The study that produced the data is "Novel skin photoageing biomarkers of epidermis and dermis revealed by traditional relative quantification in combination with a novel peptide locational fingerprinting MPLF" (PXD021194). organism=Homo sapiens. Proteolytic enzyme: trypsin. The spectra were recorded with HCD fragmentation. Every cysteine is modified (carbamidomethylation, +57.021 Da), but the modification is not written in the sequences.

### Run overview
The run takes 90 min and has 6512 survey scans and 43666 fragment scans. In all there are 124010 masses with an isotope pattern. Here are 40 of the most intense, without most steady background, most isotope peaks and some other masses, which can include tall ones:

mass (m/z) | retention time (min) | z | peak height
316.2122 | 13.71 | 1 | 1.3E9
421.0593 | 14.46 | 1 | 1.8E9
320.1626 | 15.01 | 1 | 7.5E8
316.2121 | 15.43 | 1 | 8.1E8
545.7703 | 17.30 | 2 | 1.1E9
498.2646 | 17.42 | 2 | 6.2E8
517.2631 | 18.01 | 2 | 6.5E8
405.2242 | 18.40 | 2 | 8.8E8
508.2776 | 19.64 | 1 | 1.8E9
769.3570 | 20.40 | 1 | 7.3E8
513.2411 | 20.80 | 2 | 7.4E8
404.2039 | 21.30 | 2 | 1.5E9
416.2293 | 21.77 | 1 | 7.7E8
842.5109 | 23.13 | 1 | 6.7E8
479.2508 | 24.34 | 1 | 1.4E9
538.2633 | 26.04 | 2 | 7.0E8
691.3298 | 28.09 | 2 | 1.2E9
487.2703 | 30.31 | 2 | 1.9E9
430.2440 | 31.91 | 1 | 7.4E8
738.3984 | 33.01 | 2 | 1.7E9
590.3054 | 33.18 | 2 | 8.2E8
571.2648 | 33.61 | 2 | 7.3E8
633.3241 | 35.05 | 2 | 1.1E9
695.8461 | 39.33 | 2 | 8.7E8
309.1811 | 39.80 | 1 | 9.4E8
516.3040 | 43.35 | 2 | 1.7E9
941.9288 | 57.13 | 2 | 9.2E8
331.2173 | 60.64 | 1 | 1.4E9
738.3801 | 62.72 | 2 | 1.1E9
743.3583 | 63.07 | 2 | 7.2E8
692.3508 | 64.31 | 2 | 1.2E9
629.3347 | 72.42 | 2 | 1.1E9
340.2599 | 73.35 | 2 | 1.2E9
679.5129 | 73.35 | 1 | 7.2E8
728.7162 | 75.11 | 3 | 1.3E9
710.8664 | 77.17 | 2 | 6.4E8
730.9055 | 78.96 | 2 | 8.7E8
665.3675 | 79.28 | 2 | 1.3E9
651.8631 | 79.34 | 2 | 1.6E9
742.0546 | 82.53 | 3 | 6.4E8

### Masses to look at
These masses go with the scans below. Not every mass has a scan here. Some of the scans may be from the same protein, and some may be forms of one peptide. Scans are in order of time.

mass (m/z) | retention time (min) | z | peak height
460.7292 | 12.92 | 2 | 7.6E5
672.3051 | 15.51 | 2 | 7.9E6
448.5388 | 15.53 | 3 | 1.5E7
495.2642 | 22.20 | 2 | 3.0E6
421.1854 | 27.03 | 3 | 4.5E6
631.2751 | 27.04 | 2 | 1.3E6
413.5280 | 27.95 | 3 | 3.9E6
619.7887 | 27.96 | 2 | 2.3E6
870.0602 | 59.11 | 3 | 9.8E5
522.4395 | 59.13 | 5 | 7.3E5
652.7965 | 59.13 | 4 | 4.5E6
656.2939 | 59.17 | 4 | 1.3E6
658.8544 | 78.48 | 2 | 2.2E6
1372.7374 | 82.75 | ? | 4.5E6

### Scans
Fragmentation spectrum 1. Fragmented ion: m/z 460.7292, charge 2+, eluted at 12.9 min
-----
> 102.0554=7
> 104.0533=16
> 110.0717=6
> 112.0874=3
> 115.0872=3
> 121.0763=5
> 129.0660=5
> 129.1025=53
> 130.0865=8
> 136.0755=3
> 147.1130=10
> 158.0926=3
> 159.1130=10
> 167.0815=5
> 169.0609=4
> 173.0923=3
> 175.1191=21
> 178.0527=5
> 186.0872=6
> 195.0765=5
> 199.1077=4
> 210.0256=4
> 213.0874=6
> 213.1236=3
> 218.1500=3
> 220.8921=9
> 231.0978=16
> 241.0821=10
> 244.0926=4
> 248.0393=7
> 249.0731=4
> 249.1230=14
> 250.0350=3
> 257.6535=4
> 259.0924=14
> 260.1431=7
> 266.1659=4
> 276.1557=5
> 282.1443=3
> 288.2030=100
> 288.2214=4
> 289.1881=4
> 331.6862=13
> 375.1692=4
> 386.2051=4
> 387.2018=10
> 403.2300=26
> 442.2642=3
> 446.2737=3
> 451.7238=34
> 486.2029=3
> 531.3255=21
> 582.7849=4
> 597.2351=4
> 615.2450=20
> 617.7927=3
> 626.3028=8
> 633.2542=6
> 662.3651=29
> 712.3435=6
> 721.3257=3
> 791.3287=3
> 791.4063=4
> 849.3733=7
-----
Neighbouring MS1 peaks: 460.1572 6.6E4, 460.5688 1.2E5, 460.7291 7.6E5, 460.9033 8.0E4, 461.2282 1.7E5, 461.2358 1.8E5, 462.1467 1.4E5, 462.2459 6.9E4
Annotation:
| m/z | ion |
|---|---|
| 102.0554 | a1+ |
| 104.0533 | imm M |
| 112.0874 | imm R-NH3 |
| 158.0926 | y1-NH3+ |
| 175.1191 | y1+ |
| 231.0978 | a2+ |
| 241.0821 | b2-H2O+ |
| 257.6535 | y4-NH3++ |
| 259.0924 | b2+ |
| 260.1431 | MK internal |
| 266.1659 | y4++ |
| 288.2030 | y2+ |
| 331.6862 | y5++ |
| 375.1692 | MKD internal |
| 386.2051 | y3-NH3+ |
| 387.2018 | y6-H2O++ |
| 403.2300 | y3+ |
| 451.7238 | precursor-H2O++ |
| 531.3255 | y4+ |
| 615.2450 | b5-H2O+ |
| 633.2542 | b5+ |
| 662.3651 | y5+ |
| 791.4063 | y6+ |
Best match: EEMKDLR (prob. 0.99)

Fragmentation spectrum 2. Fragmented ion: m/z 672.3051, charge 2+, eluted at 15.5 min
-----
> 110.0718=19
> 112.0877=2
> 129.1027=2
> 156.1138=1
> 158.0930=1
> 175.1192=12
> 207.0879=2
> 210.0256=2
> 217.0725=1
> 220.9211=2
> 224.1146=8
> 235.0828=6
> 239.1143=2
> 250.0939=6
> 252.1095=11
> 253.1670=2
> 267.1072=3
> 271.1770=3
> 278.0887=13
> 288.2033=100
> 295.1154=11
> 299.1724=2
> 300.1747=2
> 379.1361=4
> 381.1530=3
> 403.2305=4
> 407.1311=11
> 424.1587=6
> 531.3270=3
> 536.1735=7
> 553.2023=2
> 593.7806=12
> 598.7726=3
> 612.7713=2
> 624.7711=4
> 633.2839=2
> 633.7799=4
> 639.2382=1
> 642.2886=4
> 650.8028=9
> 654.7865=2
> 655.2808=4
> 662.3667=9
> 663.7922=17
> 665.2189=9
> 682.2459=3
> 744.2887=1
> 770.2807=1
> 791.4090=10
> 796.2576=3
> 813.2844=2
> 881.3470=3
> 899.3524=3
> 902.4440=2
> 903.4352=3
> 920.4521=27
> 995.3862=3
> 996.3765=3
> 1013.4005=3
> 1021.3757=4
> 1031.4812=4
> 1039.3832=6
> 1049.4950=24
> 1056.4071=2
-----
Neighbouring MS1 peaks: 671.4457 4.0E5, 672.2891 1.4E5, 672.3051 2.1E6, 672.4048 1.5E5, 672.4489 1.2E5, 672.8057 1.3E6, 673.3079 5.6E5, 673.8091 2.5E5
Against scan 1, this peptide measures about 423.15 Da heavier. The peaks in common include that scan's y1+, y2+, y3+, y4+, y5+ and y6+. Shifted by that mass: that scan's b2+ to 682.2459 (b5+ here), b5+ to 1056.4071 (b8+ here).
Annotation:
| m/z | ion |
|---|---|
| 110.0718 | imm H |
| 112.0877 | imm R-NH3 |
| 158.0930 | y1-NH3+ |
| 175.1192 | y1+ |
| 239.1143 | HE-CO internal |
| 267.1072 | HE internal |
| 271.1770 | y2-NH3+ |
| 278.0887 | b2-NH3+ |
| 288.2033 | y2+ |
| 295.1154 | b2+ |
| 403.2305 | y3+ |
| 407.1311 | b3-NH3+ |
| 424.1587 | b3+ |
| 531.3270 | y4+ |
| 536.1735 | b4-NH3+ |
| 553.2023 | b4+ |
| 593.7806 | y9++ |
| 662.3667 | y5+ |
| 663.7922 | precursor-NH3++ |
| 665.2189 | b5-NH3+ |
| 682.2459 | b5+ |
| 791.4090 | y6+ |
| 796.2576 | b6-NH3+ |
| 813.2844 | b6+ |
| 902.4440 | y7-H2O+ |
| 920.4521 | y7+ |
| 1031.4812 | y8-H2O+ |
| 1039.3832 | b8-NH3+ |
| 1049.4950 | y8+ |
| 1056.4071 | b8+ |
Best match: (+43.01)-NHEEEMKDLR (prob. 0.90)

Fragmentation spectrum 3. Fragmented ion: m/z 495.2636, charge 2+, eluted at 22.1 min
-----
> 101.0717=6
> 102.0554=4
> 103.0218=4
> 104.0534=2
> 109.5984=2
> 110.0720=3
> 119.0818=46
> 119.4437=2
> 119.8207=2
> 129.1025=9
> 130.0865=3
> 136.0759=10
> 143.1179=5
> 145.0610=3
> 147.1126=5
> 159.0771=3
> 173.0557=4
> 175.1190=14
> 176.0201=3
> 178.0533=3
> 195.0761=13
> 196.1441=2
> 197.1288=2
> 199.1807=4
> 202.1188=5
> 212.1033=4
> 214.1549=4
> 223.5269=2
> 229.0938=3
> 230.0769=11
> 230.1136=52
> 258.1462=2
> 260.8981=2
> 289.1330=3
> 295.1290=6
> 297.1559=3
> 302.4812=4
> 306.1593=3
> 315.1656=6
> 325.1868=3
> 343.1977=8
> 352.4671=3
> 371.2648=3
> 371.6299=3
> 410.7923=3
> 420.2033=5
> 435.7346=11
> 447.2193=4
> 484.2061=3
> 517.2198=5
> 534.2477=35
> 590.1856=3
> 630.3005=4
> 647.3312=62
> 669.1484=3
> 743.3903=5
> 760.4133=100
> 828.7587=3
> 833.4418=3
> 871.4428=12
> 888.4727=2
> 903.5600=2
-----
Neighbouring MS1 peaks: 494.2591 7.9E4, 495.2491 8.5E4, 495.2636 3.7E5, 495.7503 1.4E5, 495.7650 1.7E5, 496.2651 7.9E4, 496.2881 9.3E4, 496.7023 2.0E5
Annotation:
| m/z | ion |
|---|---|
| 101.0717 | imm Q |
| 104.0534 | imm M |
| 175.1190 | y1+ |
| 202.1188 | a2+ |
| 212.1033 | b2-H2O+ |
| 229.0938 | NN internal |
| 230.1136 | b2+ |
| 289.1330 | y2-NH3+ |
| 306.1593 | y2+ |
| 325.1868 | b3-H2O+ |
| 343.1977 | b3+ |
| 420.2033 | y3+ |
| 517.2198 | y4-NH3+ |
| 534.2477 | y4+ |
| 630.3005 | y5-NH3+ |
| 647.3312 | y5+ |
| 743.3903 | y6-NH3+ |
| 760.4133 | y6+ |
| 871.4428 | y7-NH3+ |
| 888.4727 | y7+ |
Best match: TQLLNNMR (prob. 0.99)

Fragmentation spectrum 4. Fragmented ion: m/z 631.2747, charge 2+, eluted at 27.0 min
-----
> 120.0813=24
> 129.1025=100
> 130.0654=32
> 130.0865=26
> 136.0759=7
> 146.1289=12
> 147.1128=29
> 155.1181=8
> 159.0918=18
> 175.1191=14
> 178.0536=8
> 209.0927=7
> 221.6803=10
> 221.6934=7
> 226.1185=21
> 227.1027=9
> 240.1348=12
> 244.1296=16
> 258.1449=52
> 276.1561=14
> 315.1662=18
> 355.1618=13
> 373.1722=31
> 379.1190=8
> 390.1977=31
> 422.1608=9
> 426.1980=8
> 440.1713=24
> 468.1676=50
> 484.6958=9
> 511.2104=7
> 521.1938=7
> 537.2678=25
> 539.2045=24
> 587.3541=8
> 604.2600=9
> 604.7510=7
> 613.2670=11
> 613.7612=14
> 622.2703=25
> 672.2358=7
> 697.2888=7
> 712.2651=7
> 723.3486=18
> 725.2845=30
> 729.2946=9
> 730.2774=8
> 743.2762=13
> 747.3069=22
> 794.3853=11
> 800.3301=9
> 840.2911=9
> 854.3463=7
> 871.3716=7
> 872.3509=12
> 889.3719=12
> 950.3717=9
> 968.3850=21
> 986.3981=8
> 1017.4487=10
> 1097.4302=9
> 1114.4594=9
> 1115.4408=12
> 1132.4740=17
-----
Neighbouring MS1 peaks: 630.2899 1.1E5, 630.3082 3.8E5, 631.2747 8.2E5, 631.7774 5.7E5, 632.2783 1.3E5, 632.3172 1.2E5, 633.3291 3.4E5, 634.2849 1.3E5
Annotation:
| m/z | ion |
|---|---|
| 120.0813 | imm F |
| 129.1025 | y1-H2O+ |
| 130.0865 | y1-NH3+ |
| 147.1128 | y1+ |
| 159.0918 | imm W |
| 226.1185 | b2-H2O+ |
| 227.1027 | b2-NH3+ |
| 244.1296 | b2+ |
| 258.1449 | y2-H2O+ |
| 276.1561 | y2+ |
| 315.1662 | b3+ |
| 373.1722 | y3-NH3+ |
| 390.1977 | y3+ |
| 440.1713 | a4+ |
| 468.1676 | b4+ |
| 484.6958 | b8-H2O++ |
| 511.2104 | a5+ |
| 521.1938 | b5-H2O+ |
| 537.2678 | y4+ |
| 539.2045 | b5+ |
| 622.2703 | precursor-H2O++ |
| 697.2888 | a6+ |
| 723.3486 | y5+ |
| 725.2845 | b6+ |
| 794.3853 | y6+ |
| 854.3463 | b7-H2O+ |
| 872.3509 | b7+ |
| 968.3850 | b8-H2O+ |
| 986.3981 | b8+ |
| 1097.4302 | b9-H2O+ |
| 1115.4408 | b9+ |
Best match: KDAEAWFNEK with an aluminium ion in place of three protons (+23.958 Da); the site is not settled (prob. 0.90)

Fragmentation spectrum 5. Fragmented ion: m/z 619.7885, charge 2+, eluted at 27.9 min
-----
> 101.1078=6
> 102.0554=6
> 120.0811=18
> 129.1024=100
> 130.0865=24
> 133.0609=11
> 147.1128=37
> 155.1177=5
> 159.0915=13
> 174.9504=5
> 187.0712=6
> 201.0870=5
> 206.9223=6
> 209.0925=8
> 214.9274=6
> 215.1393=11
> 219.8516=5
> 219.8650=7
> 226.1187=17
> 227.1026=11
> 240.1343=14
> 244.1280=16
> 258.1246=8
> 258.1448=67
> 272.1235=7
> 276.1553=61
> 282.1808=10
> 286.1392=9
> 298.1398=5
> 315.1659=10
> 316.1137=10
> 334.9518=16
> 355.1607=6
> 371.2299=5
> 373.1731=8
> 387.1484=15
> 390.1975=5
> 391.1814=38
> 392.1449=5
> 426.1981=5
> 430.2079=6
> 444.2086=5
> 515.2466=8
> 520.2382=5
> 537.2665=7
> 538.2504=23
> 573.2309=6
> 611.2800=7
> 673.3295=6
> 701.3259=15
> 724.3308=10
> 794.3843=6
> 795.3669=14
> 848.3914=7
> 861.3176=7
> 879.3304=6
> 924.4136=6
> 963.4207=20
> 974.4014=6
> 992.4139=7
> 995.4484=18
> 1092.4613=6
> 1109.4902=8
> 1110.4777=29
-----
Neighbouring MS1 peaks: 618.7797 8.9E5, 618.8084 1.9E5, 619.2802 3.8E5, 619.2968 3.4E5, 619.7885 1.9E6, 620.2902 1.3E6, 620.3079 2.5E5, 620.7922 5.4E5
Against scan 4, the neutral mass is about 22.97 Da lighter. Recurring here: scan 4's b2+, b3+, y1+ and y2+. Shifted by that mass: scan 4's b8+ to 963.4207, b9+ to 1092.4613.
Annotation:
| m/z | ion |
|---|---|
| 101.1078 | a1+ |
| 102.0554 | imm E |
| 120.0811 | imm F |
| 129.1024 | y1-H2O+ |
| 130.0865 | y1-NH3+ |
| 147.1128 | y1+ |
| 159.0915 | imm W |
| 187.0712 | DA internal |
| 201.0870 | AE internal |
| 226.1187 | b2-H2O+ |
| 227.1026 | b2-NH3+ |
| 244.1280 | b2+ |
| 258.1246 | b5++ |
| 258.1448 | y2-H2O+ |
| 272.1235 | AEA internal |
| 276.1553 | y2+ |
| 298.1398 | b3-NH3+ |
| 315.1659 | b3+ |
| 316.1137 | DAE internal |
| 373.1731 | y3-H2O+ |
| 387.1484 | DAEA internal |
| 391.1814 | y3+ |
| 392.1449 | FN(+0.98)E internal |
| 426.1981 | b4-H2O+ |
| 444.2086 | b4+ |
| 515.2466 | b5+ |
| 520.2382 | y4-H2O+ |
| 538.2504 | y4+ |
| 611.2800 | precursor-NH3++ |
| 673.3295 | a6+ |
| 701.3259 | b6+ |
| 724.3308 | y5+ |
| 795.3669 | y6+ |
| 848.3914 | b7+ |
| 924.4136 | y7+ |
| 963.4207 | b8+ |
| 995.4484 | y8+ |
| 1092.4613 | b9+ |
| 1110.4777 | y9+ |
Best match: KDAEAWFN(+0.98)EK (prob. 0.99)

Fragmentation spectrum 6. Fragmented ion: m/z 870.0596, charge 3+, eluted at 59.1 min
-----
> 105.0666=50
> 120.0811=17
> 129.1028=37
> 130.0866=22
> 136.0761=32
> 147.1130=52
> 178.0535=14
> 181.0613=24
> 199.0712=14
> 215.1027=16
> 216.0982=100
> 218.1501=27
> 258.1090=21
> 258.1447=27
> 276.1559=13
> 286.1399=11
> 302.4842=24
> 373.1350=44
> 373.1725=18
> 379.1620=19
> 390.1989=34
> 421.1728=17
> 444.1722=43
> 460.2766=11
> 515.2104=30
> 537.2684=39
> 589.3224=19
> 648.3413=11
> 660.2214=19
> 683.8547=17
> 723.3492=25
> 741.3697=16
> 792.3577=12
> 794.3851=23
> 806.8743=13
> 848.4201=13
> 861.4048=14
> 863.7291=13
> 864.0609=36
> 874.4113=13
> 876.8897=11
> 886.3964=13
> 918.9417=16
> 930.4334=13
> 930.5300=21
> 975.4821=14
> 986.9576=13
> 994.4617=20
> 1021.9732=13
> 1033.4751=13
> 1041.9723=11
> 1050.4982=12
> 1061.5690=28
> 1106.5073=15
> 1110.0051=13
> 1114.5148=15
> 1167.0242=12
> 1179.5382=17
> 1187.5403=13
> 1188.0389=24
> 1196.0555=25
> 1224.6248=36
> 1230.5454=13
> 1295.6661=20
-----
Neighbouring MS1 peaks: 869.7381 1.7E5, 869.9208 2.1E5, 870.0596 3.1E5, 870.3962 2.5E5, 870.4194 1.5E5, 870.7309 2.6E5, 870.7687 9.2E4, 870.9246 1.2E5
Relative to scan 4, the neutral mass is about 1346.62 Da heavier. Shared peaks include scan 4's y1+, y2+, y3+, y4+, y5+ and y6+.
Annotation:
| m/z | ion |
|---|---|
| 120.0811 | imm F |
| 129.1028 | y1-H2O+ |
| 130.0866 | y1-NH3+ |
| 136.0761 | imm Y |
| 147.1130 | y1+ |
| 199.0712 | b2-NH3+ |
| 216.0982 | b2+ |
| 258.1090 | EQ internal |
| 258.1447 | y2-H2O+ |
| 276.1559 | y2+ |
| 373.1725 | y3-NH3+ |
| 379.1620 | b3+ |
| 390.1989 | y3+ |
| 421.1728 | QYE internal |
| 537.2684 | y4+ |
| 723.3492 | y5+ |
| 794.3851 | y6+ |
| 864.0609 | precursor-H2O+++ |
| 986.9576 | y16++ |
| 994.4617 | y8+ |
| 1106.5073 | y18-H2O++ |
| 1167.0242 | b19++ |
| 1188.0389 | y19-H2O++ |
Best match: SQYEQLAEQNRKDAEAWFNEK plus an aluminium ion in place of three protons (+23.958 Da), site not determined (prob. 0.90)

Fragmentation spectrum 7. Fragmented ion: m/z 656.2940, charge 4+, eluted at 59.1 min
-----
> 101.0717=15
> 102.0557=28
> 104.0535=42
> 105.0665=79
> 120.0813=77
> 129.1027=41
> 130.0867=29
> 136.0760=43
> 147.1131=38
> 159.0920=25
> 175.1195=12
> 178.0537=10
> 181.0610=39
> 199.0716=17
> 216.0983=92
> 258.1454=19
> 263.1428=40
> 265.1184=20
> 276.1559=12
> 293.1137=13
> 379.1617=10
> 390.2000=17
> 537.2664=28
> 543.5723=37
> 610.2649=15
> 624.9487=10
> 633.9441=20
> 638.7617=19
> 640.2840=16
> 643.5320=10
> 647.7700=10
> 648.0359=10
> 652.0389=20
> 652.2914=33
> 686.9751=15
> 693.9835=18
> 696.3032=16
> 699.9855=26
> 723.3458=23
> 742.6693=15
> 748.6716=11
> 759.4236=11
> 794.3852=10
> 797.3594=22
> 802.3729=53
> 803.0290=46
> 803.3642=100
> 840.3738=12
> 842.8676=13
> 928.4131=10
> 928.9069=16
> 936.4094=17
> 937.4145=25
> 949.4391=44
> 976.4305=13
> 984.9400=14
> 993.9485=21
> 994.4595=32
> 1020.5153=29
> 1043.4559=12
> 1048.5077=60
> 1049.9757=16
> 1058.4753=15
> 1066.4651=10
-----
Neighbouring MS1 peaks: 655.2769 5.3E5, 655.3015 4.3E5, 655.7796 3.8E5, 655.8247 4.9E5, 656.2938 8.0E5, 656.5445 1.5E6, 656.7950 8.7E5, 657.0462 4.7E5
Against scan 6, the neutral mass is about 13.99 Da heavier. The peaks in common include scan 6's b3+, y1+, y2+, y3+, y4+, y5+, y6+ and y8+. Shifted by that mass, divided by the ion's charge: that scan's y16++ to 993.9485.
Annotation:
| m/z | ion |
|---|---|
| 101.0717 | imm Q |
| 102.0557 | imm E |
| 120.0813 | imm F |
| 129.1027 | y1-H2O+ |
| 130.0867 | y1-NH3+ |
| 136.0760 | imm Y |
| 147.1131 | y1+ |
| 159.0920 | imm W |
| 199.0716 | b2-NH3+ |
| 216.0983 | b2+ |
| 258.1454 | y2-H2O+ |
| 265.1184 | YE-CO internal |
| 276.1559 | y2+ |
| 293.1137 | YE internal |
| 379.1617 | b3+ |
| 390.2000 | y3+ |
| 537.2664 | y4+ |
| 543.5723 | b13+++ |
| 610.2649 | b15+++ |
| 633.9441 | b16+++ |
| 652.0389 | precursor-NH3++++ |
| 652.2914 | precursor-NH3++++ isotope |
| 723.3458 | y5+ |
| 748.6716 | y18+++ |
| 794.3852 | y6+ |
| 802.3729 | b7-H2O+ |
| 803.0290 | y19+++ |
| 803.3642 | b7-NH3+ |
| 928.4131 | y15-H2O++ |
| 928.9069 | y15-NH3++ |
| 937.4145 | y15++ |
| 984.9400 | y16-H2O++ |
| 993.9485 | y16++ |
| 994.4595 | y8+ |
| 1043.4559 | b17++ |
Best match: SQYEQLAEQNRKDAEAWFNEK + a calcium ion in place of two protons (+37.947 Da) (site open) (prob. 0.90)

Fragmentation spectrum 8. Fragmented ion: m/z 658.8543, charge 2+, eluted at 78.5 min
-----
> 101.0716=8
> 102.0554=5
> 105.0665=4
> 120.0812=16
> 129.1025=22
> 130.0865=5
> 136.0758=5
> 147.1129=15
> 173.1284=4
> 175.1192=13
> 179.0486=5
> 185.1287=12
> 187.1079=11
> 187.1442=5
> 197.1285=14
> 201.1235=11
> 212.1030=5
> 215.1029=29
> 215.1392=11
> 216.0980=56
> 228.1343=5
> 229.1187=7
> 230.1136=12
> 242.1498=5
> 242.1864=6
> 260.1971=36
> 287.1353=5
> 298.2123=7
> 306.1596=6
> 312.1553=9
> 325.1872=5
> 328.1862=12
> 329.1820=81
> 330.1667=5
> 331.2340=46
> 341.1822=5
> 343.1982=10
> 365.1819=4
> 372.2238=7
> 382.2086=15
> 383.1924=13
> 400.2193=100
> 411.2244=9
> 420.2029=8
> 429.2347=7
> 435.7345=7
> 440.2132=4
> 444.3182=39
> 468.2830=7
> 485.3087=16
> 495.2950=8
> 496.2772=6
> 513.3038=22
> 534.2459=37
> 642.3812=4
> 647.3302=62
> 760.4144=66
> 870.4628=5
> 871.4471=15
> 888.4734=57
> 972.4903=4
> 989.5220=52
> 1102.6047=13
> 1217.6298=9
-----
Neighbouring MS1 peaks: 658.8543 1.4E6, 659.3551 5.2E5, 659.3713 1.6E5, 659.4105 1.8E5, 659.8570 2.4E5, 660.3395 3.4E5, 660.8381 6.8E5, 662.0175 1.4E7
Compared with scan 3, this peptide measures about 327.18 Da heavier. Shared peaks include scan 3's y1+, y2+, y3+, y4+, y5+, y6+ and y7+.
Annotation:
| m/z | ion |
|---|---|
| 101.0716 | imm Q |
| 175.1192 | y1+ |
| 187.1079 | a2+ |
| 215.1029 | b2+ |
| 306.1596 | y2+ |
| 312.1553 | DLT-H2O internal |
| 325.1872 | LTQ-H2O internal |
| 328.1862 | b3+ |
| 330.1667 | DLT internal |
| 343.1982 | LTQ internal |
| 411.2244 | b4-H2O+ |
| 420.2029 | y3+ |
| 429.2347 | b4+ |
| 534.2459 | y4+ |
| 647.3302 | y5+ |
| 760.4144 | y6+ |
| 871.4471 | y7-NH3+ |
| 888.4734 | y7+ |
| 972.4903 | y8-NH3+ |
| 989.5220 | y8+ |
| 1102.6047 | y9+ |
| 1217.6298 | y10+ |
Best match: VDLTQLLNNMR (prob. 0.99)

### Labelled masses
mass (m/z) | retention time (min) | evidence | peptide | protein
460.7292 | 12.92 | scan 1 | EEMKDLR | KRT10 (or a close relative)
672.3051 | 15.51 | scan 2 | (+43.01)-NHEEEMKDLR | KRT10 (or a close relative)
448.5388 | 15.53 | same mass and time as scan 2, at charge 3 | (+43.01)-NHEEEMKDLR | KRT10 (or a close relative)
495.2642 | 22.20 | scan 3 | TQLLNNMR | KRT10 (or a close relative)
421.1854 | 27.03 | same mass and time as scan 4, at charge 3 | KDAEAWFNEK + an aluminium ion in place of three protons (+23.958 Da) (site open) | KRT10 (or a close relative)
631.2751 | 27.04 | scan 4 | KDAEAWFNEK with an aluminium ion in place of three protons (+23.958 Da) (unlocalised) | KRT10 (or a close relative)
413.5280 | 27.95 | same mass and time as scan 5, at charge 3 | KDAEAWFN(+0.98)EK | KRT10 (or a close relative)
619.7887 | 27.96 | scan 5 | KDAEAWFN(+0.98)EK | KRT10 (or a close relative)
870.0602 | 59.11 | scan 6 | SQYEQLAEQNRKDAEAWFNEK, carrying an aluminium ion in place of three protons (+23.958 Da) at an undetermined site | KRT10 (or a close relative)
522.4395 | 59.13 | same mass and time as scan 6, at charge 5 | SQYEQLAEQNRKDAEAWFNEK plus an aluminium ion in place of three protons (+23.958 Da), site not determined | KRT10 (or a close relative)
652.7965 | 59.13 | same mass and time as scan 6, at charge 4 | SQYEQLAEQNRKDAEAWFNEK with an aluminium ion in place of three protons (+23.958 Da); the site is not settled | KRT10 (or a close relative)
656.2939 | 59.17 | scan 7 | SQYEQLAEQNRKDAEAWFNEK, carrying a calcium ion in place of two protons (+37.947 Da) at an undetermined site | KRT10 (or a close relative)
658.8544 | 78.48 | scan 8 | VDLTQLLNNMR | KRT10 (or a close relative)
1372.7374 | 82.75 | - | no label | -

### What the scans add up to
- Scans 1, 2, 3, 4, 5, 6, 7 and 8: 6 peptides of Keratin, type I cytoskeletal 10 (KRT10, P13645). These scans cover residues 286-295 and 312-343 of its 584 residues. 1 of the peptides could also come from a close relative.